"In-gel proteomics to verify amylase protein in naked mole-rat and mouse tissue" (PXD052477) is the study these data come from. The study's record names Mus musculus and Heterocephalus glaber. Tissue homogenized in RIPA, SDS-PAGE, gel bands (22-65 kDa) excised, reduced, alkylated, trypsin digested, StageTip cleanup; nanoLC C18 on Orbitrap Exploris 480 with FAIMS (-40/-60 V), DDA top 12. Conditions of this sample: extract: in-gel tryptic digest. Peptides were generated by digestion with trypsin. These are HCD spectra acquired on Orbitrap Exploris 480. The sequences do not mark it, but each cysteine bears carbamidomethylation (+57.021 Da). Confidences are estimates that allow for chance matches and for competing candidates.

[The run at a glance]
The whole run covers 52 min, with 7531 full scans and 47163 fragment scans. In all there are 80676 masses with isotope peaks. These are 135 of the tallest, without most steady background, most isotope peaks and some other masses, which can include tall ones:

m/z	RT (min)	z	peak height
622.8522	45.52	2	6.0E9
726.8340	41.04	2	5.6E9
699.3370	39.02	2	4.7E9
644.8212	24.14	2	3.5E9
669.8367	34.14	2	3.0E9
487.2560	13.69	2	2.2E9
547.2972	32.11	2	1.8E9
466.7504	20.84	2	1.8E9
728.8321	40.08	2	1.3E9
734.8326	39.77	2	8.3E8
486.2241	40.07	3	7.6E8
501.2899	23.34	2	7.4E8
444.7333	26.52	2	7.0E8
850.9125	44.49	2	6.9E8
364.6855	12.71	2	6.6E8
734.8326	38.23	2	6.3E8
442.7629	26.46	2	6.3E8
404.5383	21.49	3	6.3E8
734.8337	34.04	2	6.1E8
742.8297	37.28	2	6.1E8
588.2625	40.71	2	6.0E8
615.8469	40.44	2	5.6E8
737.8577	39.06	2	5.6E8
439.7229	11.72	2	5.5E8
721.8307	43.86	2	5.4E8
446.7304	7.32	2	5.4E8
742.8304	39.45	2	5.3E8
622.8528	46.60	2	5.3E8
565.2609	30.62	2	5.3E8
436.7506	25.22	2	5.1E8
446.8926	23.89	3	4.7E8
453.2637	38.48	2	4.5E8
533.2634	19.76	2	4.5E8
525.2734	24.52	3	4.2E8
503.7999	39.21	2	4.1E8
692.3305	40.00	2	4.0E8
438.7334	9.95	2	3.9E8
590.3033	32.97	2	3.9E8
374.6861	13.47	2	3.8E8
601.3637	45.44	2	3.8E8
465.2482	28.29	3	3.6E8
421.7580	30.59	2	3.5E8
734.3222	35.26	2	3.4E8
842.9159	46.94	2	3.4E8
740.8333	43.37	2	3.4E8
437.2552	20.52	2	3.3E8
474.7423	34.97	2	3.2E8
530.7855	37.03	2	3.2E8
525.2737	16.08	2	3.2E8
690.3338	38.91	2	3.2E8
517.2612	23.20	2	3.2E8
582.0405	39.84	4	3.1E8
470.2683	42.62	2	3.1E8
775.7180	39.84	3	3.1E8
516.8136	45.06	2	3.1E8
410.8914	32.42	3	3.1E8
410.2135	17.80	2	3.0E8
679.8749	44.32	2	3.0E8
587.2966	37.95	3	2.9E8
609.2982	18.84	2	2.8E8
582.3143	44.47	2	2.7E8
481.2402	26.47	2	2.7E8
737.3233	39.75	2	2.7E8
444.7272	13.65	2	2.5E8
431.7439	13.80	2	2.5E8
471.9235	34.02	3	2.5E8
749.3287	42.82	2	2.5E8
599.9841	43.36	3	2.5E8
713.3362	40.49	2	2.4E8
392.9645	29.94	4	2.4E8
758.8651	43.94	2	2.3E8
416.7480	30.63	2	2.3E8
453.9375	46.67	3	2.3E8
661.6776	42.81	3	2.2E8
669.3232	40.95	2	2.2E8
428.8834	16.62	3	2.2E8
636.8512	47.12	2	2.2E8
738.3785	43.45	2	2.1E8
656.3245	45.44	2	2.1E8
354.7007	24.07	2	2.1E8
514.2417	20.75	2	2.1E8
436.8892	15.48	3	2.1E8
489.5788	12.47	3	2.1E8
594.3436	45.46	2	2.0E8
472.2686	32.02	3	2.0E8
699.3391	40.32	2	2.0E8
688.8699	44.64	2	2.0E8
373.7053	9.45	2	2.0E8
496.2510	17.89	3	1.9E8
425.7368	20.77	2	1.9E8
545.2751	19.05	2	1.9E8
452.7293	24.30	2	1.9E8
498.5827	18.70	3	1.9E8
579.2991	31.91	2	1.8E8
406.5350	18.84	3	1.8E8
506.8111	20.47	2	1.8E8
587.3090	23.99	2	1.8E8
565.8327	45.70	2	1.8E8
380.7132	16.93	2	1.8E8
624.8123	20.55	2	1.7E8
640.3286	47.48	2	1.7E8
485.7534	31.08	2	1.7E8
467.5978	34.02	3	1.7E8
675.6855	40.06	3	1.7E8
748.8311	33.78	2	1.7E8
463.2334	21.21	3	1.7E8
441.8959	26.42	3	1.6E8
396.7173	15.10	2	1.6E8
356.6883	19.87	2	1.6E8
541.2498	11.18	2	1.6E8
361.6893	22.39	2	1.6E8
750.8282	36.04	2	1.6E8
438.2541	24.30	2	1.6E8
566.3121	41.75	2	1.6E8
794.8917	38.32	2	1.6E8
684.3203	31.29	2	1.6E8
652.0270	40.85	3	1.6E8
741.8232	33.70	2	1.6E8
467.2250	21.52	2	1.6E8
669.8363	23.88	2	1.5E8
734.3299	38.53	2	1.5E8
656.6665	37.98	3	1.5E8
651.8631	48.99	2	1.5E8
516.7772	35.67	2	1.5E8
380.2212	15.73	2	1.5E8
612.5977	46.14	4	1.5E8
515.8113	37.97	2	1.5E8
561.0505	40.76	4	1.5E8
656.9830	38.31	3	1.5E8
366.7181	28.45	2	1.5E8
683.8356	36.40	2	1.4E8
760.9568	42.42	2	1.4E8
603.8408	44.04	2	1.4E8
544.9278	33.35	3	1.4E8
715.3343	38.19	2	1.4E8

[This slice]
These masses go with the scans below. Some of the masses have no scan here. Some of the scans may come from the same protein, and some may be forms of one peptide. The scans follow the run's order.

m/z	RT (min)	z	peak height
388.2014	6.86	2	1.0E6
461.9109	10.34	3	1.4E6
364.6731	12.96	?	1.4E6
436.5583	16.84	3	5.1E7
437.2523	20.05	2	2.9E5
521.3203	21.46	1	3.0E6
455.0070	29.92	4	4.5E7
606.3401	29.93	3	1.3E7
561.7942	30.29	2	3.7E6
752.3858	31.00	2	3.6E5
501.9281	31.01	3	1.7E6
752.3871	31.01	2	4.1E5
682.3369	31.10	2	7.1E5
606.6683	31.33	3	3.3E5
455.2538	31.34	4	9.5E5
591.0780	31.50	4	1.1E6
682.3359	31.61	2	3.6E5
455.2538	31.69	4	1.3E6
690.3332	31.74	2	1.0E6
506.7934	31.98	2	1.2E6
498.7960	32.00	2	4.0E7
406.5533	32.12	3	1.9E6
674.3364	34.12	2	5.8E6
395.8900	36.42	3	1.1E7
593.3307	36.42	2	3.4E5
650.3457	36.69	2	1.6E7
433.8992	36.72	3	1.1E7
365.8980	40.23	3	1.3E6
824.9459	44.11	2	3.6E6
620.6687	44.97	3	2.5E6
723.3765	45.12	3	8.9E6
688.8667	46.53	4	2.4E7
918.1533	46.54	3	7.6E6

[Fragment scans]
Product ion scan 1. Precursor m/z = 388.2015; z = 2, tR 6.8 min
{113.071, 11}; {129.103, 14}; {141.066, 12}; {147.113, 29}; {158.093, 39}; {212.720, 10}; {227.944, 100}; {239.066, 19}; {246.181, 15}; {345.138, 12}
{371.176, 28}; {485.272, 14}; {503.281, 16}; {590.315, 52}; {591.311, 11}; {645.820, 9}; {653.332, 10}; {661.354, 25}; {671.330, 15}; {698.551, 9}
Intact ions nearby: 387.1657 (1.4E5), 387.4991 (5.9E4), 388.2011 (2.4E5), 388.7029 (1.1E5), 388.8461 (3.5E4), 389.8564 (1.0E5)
Likeliest peptide: NASEQVK
Posterior probability: 99%
Other candidates: none close
Ions assigned:
  129.103 y1-H2O
  147.113 y1
  158.093 a2
  246.181 y2
  345.138 int SEQ
  485.272 y4-H2O
  503.281 y4
  590.315 y5
  661.354 y6

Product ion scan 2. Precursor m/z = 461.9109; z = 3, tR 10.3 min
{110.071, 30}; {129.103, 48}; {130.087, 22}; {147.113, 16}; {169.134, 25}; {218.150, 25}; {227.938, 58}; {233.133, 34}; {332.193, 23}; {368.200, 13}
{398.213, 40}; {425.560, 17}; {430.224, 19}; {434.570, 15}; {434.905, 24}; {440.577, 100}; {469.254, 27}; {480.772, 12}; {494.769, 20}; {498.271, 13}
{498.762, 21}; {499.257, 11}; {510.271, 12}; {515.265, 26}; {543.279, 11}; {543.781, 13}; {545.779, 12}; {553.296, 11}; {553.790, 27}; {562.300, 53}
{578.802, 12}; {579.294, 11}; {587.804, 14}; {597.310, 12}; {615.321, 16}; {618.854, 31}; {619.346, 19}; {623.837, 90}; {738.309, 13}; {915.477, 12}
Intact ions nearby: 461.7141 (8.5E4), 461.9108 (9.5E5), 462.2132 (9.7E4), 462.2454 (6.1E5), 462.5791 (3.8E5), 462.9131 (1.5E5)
Likeliest peptide: M[+15.9949]LQRIEQHNAK
Posterior probability: 99%
Other candidates: none close
Ions assigned:
  110.071 H immonium
  129.103 y1-H2O
  130.087 y1-NH3
  147.113 y1
  218.150 y2
  233.133 a2
  332.193 y3
  440.577 precursor-CH4SO³⁺
  469.254 y4
  498.271 y8²⁺
  553.296 y9-H2O²⁺
  553.790 y9-NH3²⁺
  562.300 y9²⁺
  597.310 y5
  618.854 y10²⁺
  915.477 b7

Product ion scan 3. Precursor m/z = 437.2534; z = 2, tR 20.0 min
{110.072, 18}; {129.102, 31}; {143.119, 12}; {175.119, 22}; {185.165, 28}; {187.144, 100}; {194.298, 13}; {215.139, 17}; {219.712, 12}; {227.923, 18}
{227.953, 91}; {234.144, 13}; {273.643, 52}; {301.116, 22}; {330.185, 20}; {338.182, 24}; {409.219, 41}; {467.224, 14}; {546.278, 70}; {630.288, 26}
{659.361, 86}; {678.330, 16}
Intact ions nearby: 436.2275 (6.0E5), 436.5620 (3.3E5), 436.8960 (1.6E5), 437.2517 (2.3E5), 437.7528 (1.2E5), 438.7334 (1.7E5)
Likeliest peptide: TIIHAYR
Posterior probability: 70%
Other candidates: TILHAYR - 25%
These differ only by I and L, which have the same mass.
Ions assigned (top candidate):
  110.072 H immonium
  175.119 y1
  187.144 a2
  215.139 b2
  273.643 y4²⁺
  330.185 y5²⁺
  338.182 y2
  409.219 y3
  546.278 y4
  659.361 y5

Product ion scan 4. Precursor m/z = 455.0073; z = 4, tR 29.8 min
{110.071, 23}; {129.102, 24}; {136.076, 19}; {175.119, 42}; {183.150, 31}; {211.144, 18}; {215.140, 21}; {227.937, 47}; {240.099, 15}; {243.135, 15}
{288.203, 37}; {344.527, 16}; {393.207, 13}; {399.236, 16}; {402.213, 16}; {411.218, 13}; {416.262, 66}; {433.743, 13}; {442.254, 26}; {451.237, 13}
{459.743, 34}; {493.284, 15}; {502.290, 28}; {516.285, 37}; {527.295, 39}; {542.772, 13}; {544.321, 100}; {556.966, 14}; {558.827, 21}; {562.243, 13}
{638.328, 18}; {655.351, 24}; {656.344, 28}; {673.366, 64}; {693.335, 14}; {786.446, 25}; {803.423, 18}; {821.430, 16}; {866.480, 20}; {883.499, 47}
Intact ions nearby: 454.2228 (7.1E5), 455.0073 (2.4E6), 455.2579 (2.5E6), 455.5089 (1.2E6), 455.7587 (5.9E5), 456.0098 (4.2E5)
Likeliest peptide: IEQHNAKLPLEQQIR
Posterior probability: 99%
Other candidates: none close
Ions assigned:
  110.071 H immonium
  175.119 y1
  183.150 int LP-CO
  211.144 int LP
  215.140 a2
  243.135 b2
  288.203 y2
  344.527 b9³⁺
  402.213 b7-H2O²⁺
  411.218 b7²⁺
  416.262 y3
  433.743 y7-NH3²⁺
  442.254 y7²⁺
  516.285 b9²⁺
  527.295 y4-NH3
  544.321 y4
  655.351 y5-H2O
  656.344 y5-NH3
  673.366 y5
  693.335 b6
  786.446 y6
  803.423 b7-H2O
  821.430 b7
  866.480 y7-NH3
  883.499 y7

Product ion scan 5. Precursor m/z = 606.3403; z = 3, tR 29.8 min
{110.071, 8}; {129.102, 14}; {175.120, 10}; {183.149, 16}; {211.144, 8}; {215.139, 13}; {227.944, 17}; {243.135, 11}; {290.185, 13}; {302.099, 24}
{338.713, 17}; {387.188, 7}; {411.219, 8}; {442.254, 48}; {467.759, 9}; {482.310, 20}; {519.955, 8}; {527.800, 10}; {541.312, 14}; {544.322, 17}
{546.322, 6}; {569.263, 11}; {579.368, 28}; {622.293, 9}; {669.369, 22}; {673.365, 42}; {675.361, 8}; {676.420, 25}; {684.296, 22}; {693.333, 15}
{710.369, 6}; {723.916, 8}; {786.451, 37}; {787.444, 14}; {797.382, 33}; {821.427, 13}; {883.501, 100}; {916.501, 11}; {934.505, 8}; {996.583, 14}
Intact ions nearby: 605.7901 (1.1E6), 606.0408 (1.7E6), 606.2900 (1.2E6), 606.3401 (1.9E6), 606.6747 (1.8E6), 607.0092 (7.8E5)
The same neutral mass as scan 4, at another charge and at about the same time. Shared peaks include that scan's b7, b7²⁺, y1, y4, y5, y6, y7 and y7²⁺.
Likeliest peptide: IEQHNAKLPLEQQIR
Posterior probability: 99%
Other candidates: none close
Ions assigned:
  110.071 H immonium
  175.120 y1
  183.149 int LP-CO
  211.144 int LP
  215.139 a2
  243.135 b2
  411.219 b7²⁺
  442.254 y7²⁺
  467.759 b8²⁺
  544.322 y4
  622.293 b5
  673.365 y5
  693.333 b6
  723.916 y12²⁺
  786.451 y6
  821.427 b7
  883.501 y7
  916.501 b8-H2O
  934.505 b8
  996.583 y8

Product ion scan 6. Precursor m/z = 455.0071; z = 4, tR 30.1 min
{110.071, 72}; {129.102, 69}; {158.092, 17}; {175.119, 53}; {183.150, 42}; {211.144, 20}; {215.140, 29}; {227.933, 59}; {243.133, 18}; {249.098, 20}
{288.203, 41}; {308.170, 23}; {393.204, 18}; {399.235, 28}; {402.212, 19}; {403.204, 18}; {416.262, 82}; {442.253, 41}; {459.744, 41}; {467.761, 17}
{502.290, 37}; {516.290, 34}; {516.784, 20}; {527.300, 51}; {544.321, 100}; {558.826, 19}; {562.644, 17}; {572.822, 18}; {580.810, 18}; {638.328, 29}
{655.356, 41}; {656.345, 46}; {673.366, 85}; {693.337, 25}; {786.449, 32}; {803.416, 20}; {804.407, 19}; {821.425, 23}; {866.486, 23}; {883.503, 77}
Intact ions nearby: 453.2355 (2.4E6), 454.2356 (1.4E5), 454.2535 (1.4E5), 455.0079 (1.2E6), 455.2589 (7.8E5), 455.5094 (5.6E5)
Same neutral mass as scan 5, in a different charge state and at about the same time. Shared peaks include scan 5's b7, b8²⁺, y1, y4, y5, y6, y7 and y7²⁺.
Likeliest peptide: IEQHNAKLPLEQQIR
Posterior probability: 99%
Other candidates: none close
Ions assigned:
  110.071 H immonium
  158.092 y1-NH3
  175.119 y1
  183.150 int LP-CO
  211.144 int LP
  215.140 a2
  243.133 b2
  288.203 y2
  399.235 y3-NH3
  402.212 b7-H2O²⁺
  416.262 y3
  442.253 y7²⁺
  467.761 b8²⁺
  516.290 b9²⁺
  527.300 y4-NH3
  544.321 y4
  572.822 b10²⁺
  655.356 y5-H2O
  656.345 y5-NH3
  673.366 y5
  693.337 b6
  786.449 y6
  803.416 b7-H2O
  804.407 b7-NH3
  821.425 b7
  866.486 y7-NH3
  883.503 y7

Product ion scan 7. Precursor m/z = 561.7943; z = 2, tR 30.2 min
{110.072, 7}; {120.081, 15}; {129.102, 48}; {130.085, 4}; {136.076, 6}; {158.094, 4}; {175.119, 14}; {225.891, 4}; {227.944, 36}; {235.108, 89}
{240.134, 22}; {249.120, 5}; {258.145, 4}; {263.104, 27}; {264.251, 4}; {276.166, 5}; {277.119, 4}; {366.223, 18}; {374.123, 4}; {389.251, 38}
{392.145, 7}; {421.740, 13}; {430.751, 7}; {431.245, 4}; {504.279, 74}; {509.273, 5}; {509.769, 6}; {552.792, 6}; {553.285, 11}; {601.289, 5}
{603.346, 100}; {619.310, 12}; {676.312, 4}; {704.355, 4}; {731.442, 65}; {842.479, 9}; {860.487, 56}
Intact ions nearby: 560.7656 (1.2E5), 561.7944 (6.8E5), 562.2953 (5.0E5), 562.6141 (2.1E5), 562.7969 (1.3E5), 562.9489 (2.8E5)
Likeliest peptide: DFEKVDLTR
Posterior probability: 99%
Other candidates: none close
Ions assigned:
  120.081 F immonium
  158.094 y1-NH3
  175.119 y1
  235.108 a2
  240.134 int EK-H2O
  258.145 int EK
  263.104 b2
  276.166 y2
  277.119 int FE
  366.223 y6²⁺
  389.251 y3
  392.145 b3
  421.740 y7-H2O²⁺
  430.751 y7²⁺
  504.279 y4
  552.792 precursor-H2O²⁺
  553.285 precursor-NH3²⁺
  603.346 y5
  619.310 b5
  731.442 y6
  842.479 y7-H2O
  860.487 y7

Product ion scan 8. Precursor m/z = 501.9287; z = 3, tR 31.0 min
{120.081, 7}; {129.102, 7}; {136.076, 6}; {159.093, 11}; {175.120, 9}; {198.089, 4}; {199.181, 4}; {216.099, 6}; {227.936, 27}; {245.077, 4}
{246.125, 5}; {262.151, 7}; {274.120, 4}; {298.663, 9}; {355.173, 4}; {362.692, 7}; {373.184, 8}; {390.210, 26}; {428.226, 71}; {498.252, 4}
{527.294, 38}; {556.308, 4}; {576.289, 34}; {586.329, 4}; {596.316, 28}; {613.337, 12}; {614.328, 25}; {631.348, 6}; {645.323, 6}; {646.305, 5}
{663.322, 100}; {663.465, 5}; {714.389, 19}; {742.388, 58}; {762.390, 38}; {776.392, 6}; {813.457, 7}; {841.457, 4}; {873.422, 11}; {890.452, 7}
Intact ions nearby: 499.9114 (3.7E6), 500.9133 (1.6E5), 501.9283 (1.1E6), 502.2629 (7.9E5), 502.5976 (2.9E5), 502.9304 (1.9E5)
Likeliest peptide: RGVDVSQVSWQSR
Posterior probability: 99%
Other candidates: none close
Ions assigned:
  159.093 W immonium
  175.120 y1
  198.089 int SQ-H2O
  216.099 int SQ
  246.125 int SW-CO
  262.151 y2
  274.120 int SW
  298.663 b6-H2O²⁺
  362.692 b7-H2O²⁺
  373.184 y3-NH3
  390.210 y3
  428.226 b4
  527.294 b5
  576.289 y4
  586.329 a6
  596.316 b6-H2O
  614.328 b6
  663.322 y5
  714.389 a7
  742.388 b7
  762.390 y6
  813.457 a8
  841.457 b8
  873.422 y7-NH3
  890.452 y7

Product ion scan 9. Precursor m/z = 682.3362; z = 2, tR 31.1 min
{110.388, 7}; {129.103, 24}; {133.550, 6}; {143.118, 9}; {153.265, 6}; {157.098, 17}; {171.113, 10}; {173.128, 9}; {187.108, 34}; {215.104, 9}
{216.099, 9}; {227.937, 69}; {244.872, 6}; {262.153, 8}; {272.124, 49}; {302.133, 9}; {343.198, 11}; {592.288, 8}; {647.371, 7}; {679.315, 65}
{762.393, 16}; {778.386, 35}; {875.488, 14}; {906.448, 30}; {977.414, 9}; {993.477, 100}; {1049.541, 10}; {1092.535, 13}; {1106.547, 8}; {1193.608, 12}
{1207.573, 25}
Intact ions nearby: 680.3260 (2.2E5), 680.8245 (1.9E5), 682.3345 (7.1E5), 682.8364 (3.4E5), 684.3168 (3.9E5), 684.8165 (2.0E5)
Likeliest peptide: GVDVSQVSW[+15.9949]QSR
Posterior probability: 75%
Other candidates: none close
Ions assigned:
  129.103 a2
  157.098 b2
  187.108 int VS
  215.104 int VD
  216.099 int SQ
  262.153 y2
  272.124 b3
  302.133 int DVS
  592.288 y4
  679.315 y5
  778.386 y6
  906.448 y7
  993.477 y8
  1092.535 y9
  1207.573 y10

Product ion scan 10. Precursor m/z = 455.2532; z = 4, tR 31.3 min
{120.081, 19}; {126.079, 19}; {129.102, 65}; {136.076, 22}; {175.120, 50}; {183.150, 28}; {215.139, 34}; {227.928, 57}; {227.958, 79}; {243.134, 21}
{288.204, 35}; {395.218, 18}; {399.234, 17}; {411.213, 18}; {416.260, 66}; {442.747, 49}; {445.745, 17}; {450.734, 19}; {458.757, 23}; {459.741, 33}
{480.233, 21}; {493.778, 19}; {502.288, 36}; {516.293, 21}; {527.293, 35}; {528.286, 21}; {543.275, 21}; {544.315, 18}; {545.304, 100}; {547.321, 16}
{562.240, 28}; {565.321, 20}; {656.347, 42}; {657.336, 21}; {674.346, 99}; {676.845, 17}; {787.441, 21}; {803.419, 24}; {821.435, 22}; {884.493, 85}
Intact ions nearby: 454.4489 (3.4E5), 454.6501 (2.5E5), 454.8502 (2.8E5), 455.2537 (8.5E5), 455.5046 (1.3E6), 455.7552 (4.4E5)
Compared with scan 4, the neutral mass is about 0.98 Da heavier. Recurring here: scan 4's b2, b7, b7²⁺, b9²⁺, y1, y2 and y3. Shifted by that mass, divided by the ion's charge: scan 4's y4 to 545.304, y5 to 674.346, y6 to 787.441, y7 to 884.493, y7²⁺ to 442.747.
Likeliest peptide: IEQHNAKLPLEQ[+0.9840]QIR
Posterior probability: 85%
Other candidates: IEQHNAKLPLEQQ[+0.9840]IR - 10%
The doubt is over which residue is modified.
Ions assigned (top candidate):
  175.120 y1
  215.139 a2
  243.134 b2
  288.204 y2
  399.234 y3-NH3
  411.213 b7²⁺
  416.260 y3
  442.747 y7²⁺
  458.757 b8-H2O²⁺
  516.293 b9²⁺
  527.293 y4-H2O
  528.286 y4-NH3
  545.304 y4
  656.347 y5-H2O
  674.346 y5
  787.441 y6
  803.419 b7-H2O
  821.435 b7
  884.493 y7

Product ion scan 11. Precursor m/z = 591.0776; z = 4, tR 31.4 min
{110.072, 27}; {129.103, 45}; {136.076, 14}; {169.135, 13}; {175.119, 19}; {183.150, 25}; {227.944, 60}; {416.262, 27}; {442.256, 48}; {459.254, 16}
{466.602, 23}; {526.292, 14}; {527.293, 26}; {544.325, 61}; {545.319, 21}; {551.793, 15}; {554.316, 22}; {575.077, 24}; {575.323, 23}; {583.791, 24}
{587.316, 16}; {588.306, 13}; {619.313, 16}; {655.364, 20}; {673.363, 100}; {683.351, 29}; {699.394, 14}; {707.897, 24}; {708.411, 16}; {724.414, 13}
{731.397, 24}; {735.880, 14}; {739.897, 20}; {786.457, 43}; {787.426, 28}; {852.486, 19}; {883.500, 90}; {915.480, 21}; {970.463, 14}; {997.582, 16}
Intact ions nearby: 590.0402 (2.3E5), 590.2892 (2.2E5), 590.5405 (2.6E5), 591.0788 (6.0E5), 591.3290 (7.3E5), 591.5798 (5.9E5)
Against scan 4, this peptide measures about 544.28 Da heavier. Recurring here: scan 4's y1, y3, y4, y5, y6, y7 and y7²⁺. Shifted by that mass, divided by the ion's charge: scan 4's b2 to 787.426 (b6 here), b7²⁺ to 683.351 (b11²⁺ here).
Likeliest peptide: M[+15.9949]LQRIEQHNAKLPLEQQIR
Posterior probability: 99%
Other candidates: none close
Ions assigned:
  110.072 H immonium
  175.119 y1
  416.262 y3
  442.256 y7²⁺
  527.293 y4-NH3
  544.325 y4
  554.316 y18⁴⁺
  575.077 precursor-CH4SO⁴⁺
  575.323 precursor-CH4SO⁴⁺+i
  583.791 b9²⁺
  619.313 b10²⁺
  655.364 y5-H2O
  673.363 y5
  683.351 b11²⁺
  731.397 b12-NH3²⁺
  739.897 b12²⁺
  786.457 y6
  787.426 b6
  883.500 y7
  915.480 b7

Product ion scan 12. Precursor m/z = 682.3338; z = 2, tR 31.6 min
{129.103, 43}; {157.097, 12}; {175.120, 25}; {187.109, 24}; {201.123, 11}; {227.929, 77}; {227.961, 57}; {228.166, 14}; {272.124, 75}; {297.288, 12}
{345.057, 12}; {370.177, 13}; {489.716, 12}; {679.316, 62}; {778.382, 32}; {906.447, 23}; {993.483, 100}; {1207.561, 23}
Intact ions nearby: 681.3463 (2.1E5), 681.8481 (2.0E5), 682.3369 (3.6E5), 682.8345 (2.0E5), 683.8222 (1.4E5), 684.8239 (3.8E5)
Likeliest peptide: GVDVSQVSW[+15.9949]QSR
Posterior probability: 70%
Other candidates: none close
Ions assigned:
  129.103 a2
  157.097 b2
  175.120 y1
  187.109 int VS
  272.124 b3
  679.316 y5
  778.382 y6
  906.447 y7
  993.483 y8
  1207.561 y10

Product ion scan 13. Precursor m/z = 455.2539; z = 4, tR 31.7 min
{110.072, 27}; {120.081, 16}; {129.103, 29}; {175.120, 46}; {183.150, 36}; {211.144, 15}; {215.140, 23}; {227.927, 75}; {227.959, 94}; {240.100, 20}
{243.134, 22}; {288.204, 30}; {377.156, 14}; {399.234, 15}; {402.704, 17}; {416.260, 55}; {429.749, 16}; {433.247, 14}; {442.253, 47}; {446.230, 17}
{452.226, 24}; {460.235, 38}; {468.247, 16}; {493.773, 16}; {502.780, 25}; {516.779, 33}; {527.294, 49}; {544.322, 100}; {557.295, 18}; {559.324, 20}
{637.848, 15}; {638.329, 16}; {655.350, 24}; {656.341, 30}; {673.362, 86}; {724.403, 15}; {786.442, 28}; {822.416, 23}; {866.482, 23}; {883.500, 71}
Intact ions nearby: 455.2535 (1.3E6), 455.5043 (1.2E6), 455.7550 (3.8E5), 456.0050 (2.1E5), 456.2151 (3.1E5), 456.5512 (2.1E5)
The same precursor as scan 10 and at about the same time. A modification may sit on another residue here, which would move the fragments between the two sites. Shared peaks include that scan's b2, y1, y2 and y3.
Likeliest peptide: IEQHN[+0.9840]AKLPLEQQIR
Posterior probability: 75%
Other candidates: IEQ[+0.9840]HNAKLPLEQQIR - 20%
The doubt is over which residue is modified.
Ions assigned (top candidate):
  110.072 H immonium
  175.120 y1
  183.150 int LP-CO
  211.144 int LP
  215.140 a2
  243.134 b2
  288.204 y2
  399.234 y3-NH3
  402.704 b7-H2O²⁺
  416.260 y3
  433.247 y7-H2O²⁺
  442.253 y7²⁺
  452.226 int HN[+0.9840]AK
  468.247 b8²⁺
  516.779 b9²⁺
  527.294 y4-NH3
  544.322 y4
  637.848 b11²⁺
  655.350 y5-H2O
  656.341 y5-NH3
  673.362 y5
  724.403 y12²⁺
  786.442 y6
  822.416 b7
  866.482 y7-NH3
  883.500 y7

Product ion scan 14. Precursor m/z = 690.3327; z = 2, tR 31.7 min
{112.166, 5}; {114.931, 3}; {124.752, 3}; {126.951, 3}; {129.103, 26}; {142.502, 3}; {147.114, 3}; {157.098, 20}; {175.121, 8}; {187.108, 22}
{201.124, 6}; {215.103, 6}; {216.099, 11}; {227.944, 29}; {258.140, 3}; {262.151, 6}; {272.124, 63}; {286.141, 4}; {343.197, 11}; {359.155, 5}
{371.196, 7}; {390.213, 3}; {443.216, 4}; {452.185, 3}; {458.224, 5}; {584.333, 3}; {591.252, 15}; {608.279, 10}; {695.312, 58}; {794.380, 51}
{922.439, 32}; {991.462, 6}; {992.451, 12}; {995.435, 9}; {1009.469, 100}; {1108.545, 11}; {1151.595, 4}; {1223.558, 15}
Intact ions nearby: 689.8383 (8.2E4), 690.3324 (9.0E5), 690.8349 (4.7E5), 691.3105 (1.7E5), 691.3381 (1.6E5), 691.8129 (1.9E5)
Compared with scan 8, this peptide measures about 124.11 Da lighter. Shared peaks include that scan's y1, y2 and y3.
Likeliest peptide: GVDVSQVSW[+31.9898]QSR
Posterior probability: 90%
Other candidates: none close
Ions assigned:
  129.103 a2
  157.098 b2
  175.121 y1
  187.108 int VS
  215.103 int VD
  216.099 int SQ
  262.151 y2
  272.124 b3
  343.197 a4
  371.196 b4
  390.213 y3
  458.224 b5
  591.252 y4-NH3
  608.279 y4
  695.312 y5
  794.380 y6
  922.439 y7
  991.462 y8-H2O
  992.451 y8-NH3
  1009.469 y8
  1108.545 y9
  1223.558 y10

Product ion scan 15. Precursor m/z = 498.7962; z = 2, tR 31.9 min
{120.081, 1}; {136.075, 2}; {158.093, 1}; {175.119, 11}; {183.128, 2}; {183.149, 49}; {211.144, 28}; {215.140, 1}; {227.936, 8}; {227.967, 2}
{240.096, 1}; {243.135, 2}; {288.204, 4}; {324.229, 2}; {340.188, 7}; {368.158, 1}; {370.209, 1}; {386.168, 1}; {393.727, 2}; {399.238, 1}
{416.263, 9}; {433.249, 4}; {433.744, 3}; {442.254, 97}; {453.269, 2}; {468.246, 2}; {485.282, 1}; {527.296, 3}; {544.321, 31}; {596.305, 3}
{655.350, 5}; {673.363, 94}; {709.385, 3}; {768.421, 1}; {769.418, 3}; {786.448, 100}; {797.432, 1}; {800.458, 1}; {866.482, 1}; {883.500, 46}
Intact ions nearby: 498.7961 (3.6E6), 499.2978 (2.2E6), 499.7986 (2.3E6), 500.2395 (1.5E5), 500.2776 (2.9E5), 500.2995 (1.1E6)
Compared with scan 5, this peptide measures about 820.42 Da lighter. Shared peaks include scan 5's y1, y4, y5, y6, y7 and y7²⁺.
Likeliest peptide: LPLEQQIR
Posterior probability: 99%
Other candidates: none close
Ions assigned:
  158.093 y1-NH3
  175.119 y1
  183.149 a2
  211.144 b2
  215.140 int LE-CO
  243.135 int LE
  288.204 y2
  324.229 b3
  340.188 int PLE
  368.158 int EQQ-H2O
  370.209 int QQI
  386.168 int EQQ
  393.727 y6²⁺
  399.238 y3-NH3
  416.263 y3
  433.249 y7-H2O²⁺
  433.744 y7-NH3²⁺
  442.254 y7²⁺
  453.269 b4
  468.246 int PLEQ
  527.296 y4-NH3
  544.321 y4
  596.305 int PLEQQ
  655.350 y5-H2O
  673.363 y5
  709.385 b6
  769.418 y6-NH3
  786.448 y6
  866.482 y7-NH3
  883.500 y7

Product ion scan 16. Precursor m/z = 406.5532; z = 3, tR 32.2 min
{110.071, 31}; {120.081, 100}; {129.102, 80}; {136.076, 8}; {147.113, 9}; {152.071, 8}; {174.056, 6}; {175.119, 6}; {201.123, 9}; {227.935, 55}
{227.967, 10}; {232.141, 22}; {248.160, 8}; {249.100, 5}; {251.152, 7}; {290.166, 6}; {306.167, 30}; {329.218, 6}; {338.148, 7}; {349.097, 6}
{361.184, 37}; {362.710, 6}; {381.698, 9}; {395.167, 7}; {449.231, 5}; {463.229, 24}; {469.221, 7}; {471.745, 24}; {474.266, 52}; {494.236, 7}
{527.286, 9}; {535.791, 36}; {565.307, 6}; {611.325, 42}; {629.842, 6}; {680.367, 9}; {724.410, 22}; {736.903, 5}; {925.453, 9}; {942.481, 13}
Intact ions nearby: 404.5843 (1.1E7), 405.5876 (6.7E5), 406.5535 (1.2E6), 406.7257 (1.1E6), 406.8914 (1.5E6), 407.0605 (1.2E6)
Likeliest peptide: FKW[+31.9898]IHIEGR
Posterior probability: 90%
Other candidates: none close
Ions assigned:
  110.071 H immonium
  120.081 F immonium
  175.119 y1
  232.141 y2
  251.152 int IH
  306.167 y5²⁺
  361.184 y3
  362.710 y6²⁺
  463.229 y7-NH3²⁺
  469.221 int W[+31.9898]IH
  471.745 y7²⁺
  474.266 y4
  494.236 b3
  535.791 y8²⁺
  611.325 y5
  724.410 y6
  925.453 y7-NH3
  942.481 y7

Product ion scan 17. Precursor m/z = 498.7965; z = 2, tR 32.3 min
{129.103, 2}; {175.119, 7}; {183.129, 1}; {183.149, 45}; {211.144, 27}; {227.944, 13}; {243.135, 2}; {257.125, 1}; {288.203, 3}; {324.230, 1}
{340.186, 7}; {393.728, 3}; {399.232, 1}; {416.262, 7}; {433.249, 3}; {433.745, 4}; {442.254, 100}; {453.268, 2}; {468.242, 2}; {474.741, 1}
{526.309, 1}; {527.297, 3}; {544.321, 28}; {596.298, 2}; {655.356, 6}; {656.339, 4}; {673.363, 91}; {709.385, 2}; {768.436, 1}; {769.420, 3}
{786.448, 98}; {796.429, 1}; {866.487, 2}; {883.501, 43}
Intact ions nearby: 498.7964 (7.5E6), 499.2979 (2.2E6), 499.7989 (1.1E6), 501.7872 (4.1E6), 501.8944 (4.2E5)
Same precursor as scan 15 and at about the same time. Recurring here: that scan's y2, y3, y4, y5, y6, y6²⁺, y7 and y7²⁺.
Likeliest peptide: LPLEQQIR
Posterior probability: 99%
Other candidates: none close
Ions assigned:
  175.119 y1
  183.149 a2
  211.144 b2
  243.135 int LE
  257.125 int QQ
  288.203 y2
  324.230 b3
  340.186 int PLE
  393.728 y6²⁺
  399.232 y3-NH3
  416.262 y3
  433.249 y7-H2O²⁺
  433.745 y7-NH3²⁺
  442.254 y7²⁺
  453.268 b4
  468.242 int PLEQ
  526.309 y4-H2O
  527.297 y4-NH3
  544.321 y4
  655.356 y5-H2O
  656.339 y5-NH3
  673.363 y5
  709.385 b6
  768.436 y6-H2O
  769.420 y6-NH3
  786.448 y6
  883.501 y7

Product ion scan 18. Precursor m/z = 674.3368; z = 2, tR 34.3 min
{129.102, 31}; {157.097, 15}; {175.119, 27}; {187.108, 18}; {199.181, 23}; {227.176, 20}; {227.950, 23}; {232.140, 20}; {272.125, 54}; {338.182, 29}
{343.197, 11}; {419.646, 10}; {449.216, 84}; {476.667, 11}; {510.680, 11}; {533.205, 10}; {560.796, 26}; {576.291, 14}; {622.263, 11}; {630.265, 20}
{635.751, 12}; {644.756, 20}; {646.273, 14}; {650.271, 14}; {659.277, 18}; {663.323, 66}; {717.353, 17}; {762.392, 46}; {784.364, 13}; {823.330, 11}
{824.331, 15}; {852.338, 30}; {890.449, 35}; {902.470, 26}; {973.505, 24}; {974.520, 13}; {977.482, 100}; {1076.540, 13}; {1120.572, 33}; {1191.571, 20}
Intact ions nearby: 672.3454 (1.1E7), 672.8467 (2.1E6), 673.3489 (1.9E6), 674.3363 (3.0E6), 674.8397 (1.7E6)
Against scan 14, this peptide measures about 31.99 Da lighter. Recurring here: that scan's b2, b3 and y1. Moved by the same mass: that scan's y4 to 576.291, y5 to 663.323, y6 to 762.392, y7 to 890.449, y8 to 977.482.
Likeliest peptide: GVDVSQVSWQSR
Posterior probability: 99%
Other candidates: none close
Ions assigned:
  129.102 a2
  157.097 b2
  175.119 y1
  187.108 int VS
  272.125 b3
  576.291 y4
  663.323 y5
  762.392 y6
  890.449 y7
  977.482 y8
  1076.540 y9
  1191.571 y10

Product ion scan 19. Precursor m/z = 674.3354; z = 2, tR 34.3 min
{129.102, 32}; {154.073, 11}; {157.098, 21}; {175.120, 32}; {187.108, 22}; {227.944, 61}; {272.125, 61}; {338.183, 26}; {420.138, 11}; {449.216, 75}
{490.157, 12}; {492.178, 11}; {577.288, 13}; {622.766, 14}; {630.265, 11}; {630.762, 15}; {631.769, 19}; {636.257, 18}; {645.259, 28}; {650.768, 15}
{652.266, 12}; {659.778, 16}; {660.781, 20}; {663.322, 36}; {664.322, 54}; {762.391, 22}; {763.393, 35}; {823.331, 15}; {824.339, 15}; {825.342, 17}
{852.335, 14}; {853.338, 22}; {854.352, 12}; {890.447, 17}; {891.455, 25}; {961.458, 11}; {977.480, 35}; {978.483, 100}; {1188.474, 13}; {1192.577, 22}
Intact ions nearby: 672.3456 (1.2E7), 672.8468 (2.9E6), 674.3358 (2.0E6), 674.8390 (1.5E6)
The same precursor as scan 18 and at about the same time. Shared peaks include that scan's b2, b3, y1, y5, y6, y7 and y8.
Likeliest peptide: GVDVSQVSWQSR
Posterior probability: 99%
Other candidates: none close
Ions assigned:
  129.102 a2
  157.098 b2
  175.120 y1
  272.125 b3
  663.322 y5
  762.391 y6
  890.447 y7
  977.480 y8

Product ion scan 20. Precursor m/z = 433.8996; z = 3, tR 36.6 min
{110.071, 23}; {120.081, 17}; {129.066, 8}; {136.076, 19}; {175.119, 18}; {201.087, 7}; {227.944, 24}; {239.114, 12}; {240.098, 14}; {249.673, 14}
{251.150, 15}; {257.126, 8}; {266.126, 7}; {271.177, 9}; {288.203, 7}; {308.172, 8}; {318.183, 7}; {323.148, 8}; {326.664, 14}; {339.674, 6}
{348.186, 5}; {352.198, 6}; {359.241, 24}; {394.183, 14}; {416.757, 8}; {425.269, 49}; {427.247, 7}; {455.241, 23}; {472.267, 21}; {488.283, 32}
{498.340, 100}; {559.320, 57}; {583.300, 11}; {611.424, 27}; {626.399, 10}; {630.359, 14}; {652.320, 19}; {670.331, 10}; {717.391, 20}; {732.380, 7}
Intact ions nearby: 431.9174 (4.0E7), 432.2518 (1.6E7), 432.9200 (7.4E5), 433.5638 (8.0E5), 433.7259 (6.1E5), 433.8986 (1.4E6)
Likeliest peptide: HLGFQSAAEALR
Posterior probability: 99%
Other candidates: none close
Ions assigned:
  110.071 H immonium
  120.081 F immonium
  175.119 y1
  201.087 int AE
  251.150 b2
  271.177 y2-NH3
  288.203 y2
  308.172 b3
  318.183 int LGF
  326.664 b6-H2O²⁺
  359.241 y3
  427.247 a4
  455.241 b4
  488.283 y4
  559.320 y5
  583.300 b5
  630.359 y6
  652.320 b6-H2O
  670.331 b6
  717.391 y7

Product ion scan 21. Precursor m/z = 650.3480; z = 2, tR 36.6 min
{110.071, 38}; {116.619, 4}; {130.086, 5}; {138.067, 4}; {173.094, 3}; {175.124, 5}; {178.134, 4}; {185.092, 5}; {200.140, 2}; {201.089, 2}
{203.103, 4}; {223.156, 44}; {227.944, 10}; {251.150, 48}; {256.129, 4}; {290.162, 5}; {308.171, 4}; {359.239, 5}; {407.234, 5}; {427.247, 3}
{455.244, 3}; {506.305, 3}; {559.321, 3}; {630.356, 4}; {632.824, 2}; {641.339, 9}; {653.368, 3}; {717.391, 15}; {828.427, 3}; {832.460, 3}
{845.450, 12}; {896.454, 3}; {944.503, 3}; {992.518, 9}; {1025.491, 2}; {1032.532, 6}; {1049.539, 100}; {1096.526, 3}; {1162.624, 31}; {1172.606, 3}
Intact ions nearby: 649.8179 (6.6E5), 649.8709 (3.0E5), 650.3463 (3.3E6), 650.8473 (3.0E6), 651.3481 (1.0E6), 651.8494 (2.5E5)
Same neutral mass as scan 20, at another charge and at about the same time. The peaks in common include that scan's b2, b3, b4, y3, y5, y6 and y7.
Likeliest peptide: HLGFQSAAEALR
Posterior probability: 99%
Other candidates: none close
Ions assigned:
  110.071 H immonium
  173.094 int AE-CO
  201.089 int AE
  223.156 a2
  251.150 b2
  290.162 b3-H2O
  308.171 b3
  359.239 y3
  427.247 a4
  455.244 b4
  559.321 y5
  630.356 y6
  641.339 precursor-H2O²⁺
  717.391 y7
  828.427 y8-NH3
  845.450 y8
  992.518 y9
  1049.539 y10
  1162.624 y11
Probable co-eluting peptide: TTAENEFVM[+15.9949]LK, charge 2, m/z 649.82; its peaks: b2 203.103, y3 407.234, y4 506.305, y5 653.368, y7 896.454

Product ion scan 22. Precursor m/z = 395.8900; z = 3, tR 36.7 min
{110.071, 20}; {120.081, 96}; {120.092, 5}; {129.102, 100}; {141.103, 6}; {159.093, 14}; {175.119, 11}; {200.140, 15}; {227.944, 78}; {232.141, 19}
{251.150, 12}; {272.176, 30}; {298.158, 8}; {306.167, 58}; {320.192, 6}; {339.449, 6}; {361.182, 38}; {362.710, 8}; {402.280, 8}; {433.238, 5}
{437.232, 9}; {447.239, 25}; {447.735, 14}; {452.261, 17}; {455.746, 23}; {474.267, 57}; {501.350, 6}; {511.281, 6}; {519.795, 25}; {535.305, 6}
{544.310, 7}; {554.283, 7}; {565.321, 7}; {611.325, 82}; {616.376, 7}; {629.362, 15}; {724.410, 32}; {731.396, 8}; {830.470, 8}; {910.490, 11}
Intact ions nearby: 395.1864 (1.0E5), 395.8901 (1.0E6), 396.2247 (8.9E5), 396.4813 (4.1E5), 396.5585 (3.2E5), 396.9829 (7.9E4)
Relative to scan 16, the neutral mass is about 31.99 Da lighter. The peaks in common include that scan's y1, y2, y3, y4, y5, y5²⁺, y6 and y6²⁺. Moved by the same mass, divided by the ion's charge: scan 16's y7 to 910.490, y7²⁺ to 455.746, y8²⁺ to 519.795.
Likeliest peptide: FKWIHIEGR
Posterior probability: 99%
Other candidates: none close
Ions assigned:
  110.071 H immonium
  120.081 F immonium
  159.093 W immonium
  175.119 y1
  232.141 y2
  251.150 int IH
  306.167 y5²⁺
  361.182 y3
  362.710 y6²⁺
  437.232 int WIH
  447.239 y7-NH3²⁺
  455.746 y7²⁺
  474.267 y4
  511.281 y8-NH3²⁺
  519.795 y8²⁺
  565.321 int KWIH
  611.325 y5
  724.410 y6
  910.490 y7

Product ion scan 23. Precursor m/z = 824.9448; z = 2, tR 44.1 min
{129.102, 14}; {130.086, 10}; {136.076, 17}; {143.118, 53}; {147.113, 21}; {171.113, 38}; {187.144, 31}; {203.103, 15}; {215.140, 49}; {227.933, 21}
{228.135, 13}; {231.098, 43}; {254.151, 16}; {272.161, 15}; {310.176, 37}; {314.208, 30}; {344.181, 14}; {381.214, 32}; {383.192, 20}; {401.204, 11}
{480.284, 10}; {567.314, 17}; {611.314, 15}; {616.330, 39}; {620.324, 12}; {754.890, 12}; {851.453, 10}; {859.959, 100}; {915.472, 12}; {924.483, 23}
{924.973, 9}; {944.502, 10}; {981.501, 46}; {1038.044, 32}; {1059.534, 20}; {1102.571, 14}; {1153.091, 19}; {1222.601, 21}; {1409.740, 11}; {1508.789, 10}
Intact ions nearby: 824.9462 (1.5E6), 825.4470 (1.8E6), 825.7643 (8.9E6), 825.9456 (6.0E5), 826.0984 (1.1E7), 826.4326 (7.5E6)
Likeliest peptide: TIVLYDTNLPDVSAK
Posterior probability: 99%
Other candidates: none close
Ions assigned:
  129.102 y1-H2O
  130.086 y1-NH3
  136.076 Y immonium
  147.113 y1
  187.144 a2
  215.140 b2
  314.208 b3
  616.330 y6
  944.502 y9
  1059.534 y10
  1222.601 y11
Probable co-eluting peptide: AVTELNEPLSNEDRNLLSVAYK, charge 3, m/z 825.76; its peaks: b2 171.113, b3 272.161, y2 310.176, y3 381.214, b4 401.204, y4 480.284, y5 567.314

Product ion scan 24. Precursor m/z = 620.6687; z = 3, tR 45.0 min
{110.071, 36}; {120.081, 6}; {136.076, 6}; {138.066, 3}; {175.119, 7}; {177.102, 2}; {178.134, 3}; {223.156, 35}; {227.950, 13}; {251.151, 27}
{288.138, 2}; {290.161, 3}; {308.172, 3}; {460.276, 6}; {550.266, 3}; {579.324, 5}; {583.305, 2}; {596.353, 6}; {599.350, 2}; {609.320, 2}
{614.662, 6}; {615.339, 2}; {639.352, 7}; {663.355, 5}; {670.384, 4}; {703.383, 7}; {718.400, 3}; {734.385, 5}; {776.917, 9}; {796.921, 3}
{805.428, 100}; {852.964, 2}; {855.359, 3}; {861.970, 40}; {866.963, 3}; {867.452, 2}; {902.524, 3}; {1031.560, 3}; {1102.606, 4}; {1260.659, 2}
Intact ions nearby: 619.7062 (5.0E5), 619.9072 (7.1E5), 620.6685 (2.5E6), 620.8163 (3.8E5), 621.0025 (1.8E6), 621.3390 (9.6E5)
Against scan 20, the neutral mass is about 560.31 Da heavier. Recurring here: scan 20's b2, b3, b5 and y1.
Likeliest peptide: HLGFQSAAEALRGLYAR
Posterior probability: 99%
Other candidates: none close
Ions assigned:
  110.071 H immonium
  120.081 F immonium
  136.076 Y immonium
  175.119 y1
  223.156 a2
  251.151 b2
  308.172 b3
  460.276 y8²⁺
  579.324 y5
  583.305 b5
  614.662 precursor-H2O³⁺
  639.352 y12²⁺
  703.383 y13²⁺
  718.400 y6-NH3
  776.917 y14²⁺
  796.921 y15-NH3²⁺
  805.428 y15²⁺
  852.964 y16-H2O²⁺
  861.970 y16²⁺
  902.524 y8-NH3
  1031.560 y9-NH3
  1102.606 y10-NH3

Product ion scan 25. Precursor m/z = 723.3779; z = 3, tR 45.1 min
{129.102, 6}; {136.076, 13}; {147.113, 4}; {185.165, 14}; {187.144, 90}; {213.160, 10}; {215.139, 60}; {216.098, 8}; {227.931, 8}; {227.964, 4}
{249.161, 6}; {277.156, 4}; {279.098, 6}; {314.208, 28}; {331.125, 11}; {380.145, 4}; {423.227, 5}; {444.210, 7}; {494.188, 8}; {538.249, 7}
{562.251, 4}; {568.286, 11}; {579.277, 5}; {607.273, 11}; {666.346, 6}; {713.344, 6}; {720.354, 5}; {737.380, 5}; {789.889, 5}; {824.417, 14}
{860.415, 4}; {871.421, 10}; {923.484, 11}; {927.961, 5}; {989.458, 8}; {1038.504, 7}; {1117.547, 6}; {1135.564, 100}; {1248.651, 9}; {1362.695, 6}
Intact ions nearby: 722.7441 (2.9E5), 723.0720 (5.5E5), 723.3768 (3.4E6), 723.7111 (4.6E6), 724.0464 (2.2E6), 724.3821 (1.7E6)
Relative to scan 23, this peptide measures about 519.24 Da heavier. Recurring here: scan 23's b2, b3 and y1. Moved by the same mass: that scan's y6 to 1135.564 (y10 here).
Likeliest peptide: TIVLYDTNLPDVSAKDFEK
Posterior probability: 99%
Other candidates: none close
Ions assigned:
  129.102 y1-H2O
  136.076 Y immonium
  147.113 y1
  185.165 int IV-CO
  187.144 a2
  213.160 int IV
  215.139 b2
  216.098 int TN
  249.161 int LY-CO
  277.156 int LY
  279.098 int YD
  314.208 b3
  331.125 int DTN
  380.145 int YDT
  423.227 y3
  444.210 int DTNL
  494.188 int YDTN
  538.249 y4
  568.286 y10²⁺
  666.346 y5
  720.354 y6-NH3
  737.380 y6
  789.889 y14²⁺
  824.417 y7
  871.421 y15²⁺
  923.484 y8
  927.961 y16²⁺
  1038.504 y9
  1117.547 y10-H2O
  1135.564 y10
  1248.651 y11
  1362.695 y12

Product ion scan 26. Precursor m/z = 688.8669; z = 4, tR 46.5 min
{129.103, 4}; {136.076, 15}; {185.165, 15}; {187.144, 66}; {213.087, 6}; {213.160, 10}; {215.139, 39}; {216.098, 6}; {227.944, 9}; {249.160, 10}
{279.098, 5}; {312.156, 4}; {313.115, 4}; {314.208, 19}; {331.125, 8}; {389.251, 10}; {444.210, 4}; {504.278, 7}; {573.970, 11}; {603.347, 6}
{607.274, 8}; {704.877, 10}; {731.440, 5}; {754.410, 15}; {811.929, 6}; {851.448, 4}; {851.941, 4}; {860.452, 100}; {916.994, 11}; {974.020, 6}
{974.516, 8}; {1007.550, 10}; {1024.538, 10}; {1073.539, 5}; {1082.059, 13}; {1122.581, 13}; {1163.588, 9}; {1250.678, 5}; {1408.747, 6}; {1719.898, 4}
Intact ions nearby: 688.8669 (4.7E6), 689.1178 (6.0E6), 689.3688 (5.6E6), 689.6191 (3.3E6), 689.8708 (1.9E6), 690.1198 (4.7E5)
Relative to scan 25, this peptide measures about 584.33 Da heavier. Shared peaks include scan 25's b2 and b3. Shifted by that mass: that scan's y1 to 731.440 (y6 here), y3 to 1007.550 (y8 here), y4 to 1122.581 (y9 here), y5 to 1250.678 (y10 here), y7 to 1408.747 (y12 here).
Likeliest peptide: TIVLYDTNLPDVSAKDFEKVDLTR
Posterior probability: 99%
Other candidates: none close
Ions assigned:
  136.076 Y immonium
  185.165 int IV-CO
  187.144 a2
  213.087 int PD
  213.160 int IV
  215.139 b2
  216.098 int TN
  279.098 int YD
  312.156 int PDV
  313.115 int DTN-H2O
  314.208 b3
  331.125 int DTN
  389.251 y3
  444.210 int DTNL
  504.278 y4
  573.970 y15³⁺
  603.347 y5
  704.877 y12²⁺
  731.440 y6
  754.410 y13²⁺
  811.929 y14²⁺
  851.448 y15-H2O²⁺
  851.941 y15-NH3²⁺
  860.452 y15²⁺
  916.994 y16²⁺
  974.020 y17²⁺
  974.516 y17²⁺+i
  1007.550 y8
  1024.538 y18²⁺
  1073.539 y19-NH3²⁺
  1082.059 y19²⁺
  1122.581 y9
  1163.588 y20²⁺
  1250.678 y10
  1408.747 y12
  1719.898 y15

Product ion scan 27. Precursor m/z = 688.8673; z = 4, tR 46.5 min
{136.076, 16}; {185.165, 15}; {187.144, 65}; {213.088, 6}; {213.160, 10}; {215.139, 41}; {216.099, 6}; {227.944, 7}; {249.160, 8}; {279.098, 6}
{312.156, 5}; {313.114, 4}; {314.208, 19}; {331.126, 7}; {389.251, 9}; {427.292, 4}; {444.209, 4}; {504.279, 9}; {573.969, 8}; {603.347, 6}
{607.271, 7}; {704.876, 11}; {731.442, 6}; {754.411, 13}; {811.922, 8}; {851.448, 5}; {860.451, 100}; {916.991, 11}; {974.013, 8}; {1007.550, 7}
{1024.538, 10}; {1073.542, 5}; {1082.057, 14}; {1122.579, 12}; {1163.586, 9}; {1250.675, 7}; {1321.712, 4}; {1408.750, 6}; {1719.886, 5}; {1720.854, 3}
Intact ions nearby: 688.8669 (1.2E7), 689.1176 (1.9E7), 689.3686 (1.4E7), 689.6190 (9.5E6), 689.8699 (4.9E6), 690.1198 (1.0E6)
Same precursor as scan 26 and at about the same time. Shared peaks include scan 26's y15, y15²⁺, y15³⁺, y16²⁺, y17²⁺, y18²⁺, y19²⁺ and y20²⁺.
Likeliest peptide: TIVLYDTNLPDVSAKDFEKVDLTR
Posterior probability: 99%
Other candidates: none close
Ions assigned:
  136.076 Y immonium
  185.165 int IV-CO
  187.144 a2
  213.088 int PD
  213.160 int IV
  215.139 b2
  216.099 int TN
  279.098 int YD
  312.156 int PDV
  313.114 int DTN-H2O
  314.208 b3
  331.126 int DTN
  389.251 y3
  427.292 b4
  444.209 int DTNL
  504.279 y4
  573.969 y15³⁺
  603.347 y5
  704.876 y12²⁺
  731.442 y6
  754.411 y13²⁺
  811.922 y14²⁺
  851.448 y15-H2O²⁺
  860.451 y15²⁺
  916.991 y16²⁺
  974.013 y17²⁺
  1007.550 y8
  1024.538 y18²⁺
  1073.542 y19-NH3²⁺
  1082.057 y19²⁺
  1122.579 y9
  1163.586 y20²⁺
  1250.675 y10
  1321.712 y11
  1408.750 y12
  1719.886 y15

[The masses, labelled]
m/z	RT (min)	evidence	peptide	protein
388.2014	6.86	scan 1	NASEQVK	Khk
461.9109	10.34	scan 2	M[+15.9949]LQRIEQHNAK	Khk
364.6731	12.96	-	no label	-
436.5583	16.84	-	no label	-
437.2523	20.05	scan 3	TIIHAYR (I or L uncertain)	a variant or close relative of Khk
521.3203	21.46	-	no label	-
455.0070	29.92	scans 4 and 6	IEQHNAKLPLEQQIR	Khk
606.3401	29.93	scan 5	IEQHNAKLPLEQQIR	Khk
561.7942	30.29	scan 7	DFEKVDLTR	Khk
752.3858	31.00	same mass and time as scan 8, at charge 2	RGVDVSQVSWQSR	Khk
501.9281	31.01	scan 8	RGVDVSQVSWQSR	Khk
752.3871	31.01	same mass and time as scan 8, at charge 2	RGVDVSQVSWQSR	Khk
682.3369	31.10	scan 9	GVDVSQVSW[+15.9949]QSR (uncertain)	Khk, if the peptide is right
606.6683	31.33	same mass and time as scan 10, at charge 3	IEQHNAKLPLEQ[+0.9840]QIR (site uncertain)	Khk
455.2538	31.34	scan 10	IEQHNAKLPLEQ[+0.9840]QIR (site uncertain)	Khk
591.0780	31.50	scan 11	M[+15.9949]LQRIEQHNAKLPLEQQIR	Khk
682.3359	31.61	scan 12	GVDVSQVSW[+15.9949]QSR (uncertain)	Khk, if the peptide is right
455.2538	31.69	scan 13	IEQHN[+0.9840]AKLPLEQQIR (site uncertain)	Khk
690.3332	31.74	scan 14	GVDVSQVSW[+31.9898]QSR	Khk
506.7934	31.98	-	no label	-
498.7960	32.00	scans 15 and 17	LPLEQQIR	Khk
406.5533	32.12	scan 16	FKW[+31.9898]IHIEGR	Khk
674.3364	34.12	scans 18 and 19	GVDVSQVSWQSR	Khk
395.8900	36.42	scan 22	FKWIHIEGR	Khk
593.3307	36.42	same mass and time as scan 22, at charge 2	FKWIHIEGR	Khk
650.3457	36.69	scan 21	HLGFQSAAEALR	Khk
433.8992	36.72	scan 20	HLGFQSAAEALR	Khk
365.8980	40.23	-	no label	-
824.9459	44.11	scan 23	TIVLYDTNLPDVSAK	Khk
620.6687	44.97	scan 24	HLGFQSAAEALRGLYAR	Khk
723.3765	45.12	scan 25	TIVLYDTNLPDVSAKDFEK	Khk
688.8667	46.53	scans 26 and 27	TIVLYDTNLPDVSAKDFEKVDLTR	Khk
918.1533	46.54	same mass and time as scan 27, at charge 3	TIVLYDTNLPDVSAKDFEKVDLTR	Khk

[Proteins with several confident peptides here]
- Scans 1, 2, 3, 4, 5, 6, 7, 8, 10, 11, 13, 14, 15, 16, 17, 18, 19, 20, 21, 22, 23, 24, 25, 26 and 27: 15 peptides of Ketohexokinase isoform X1 (Khk, A0AAX6SLF3, Heterocephalus glaber) or of its close relatives. Scans 9 and 12 may belong here too.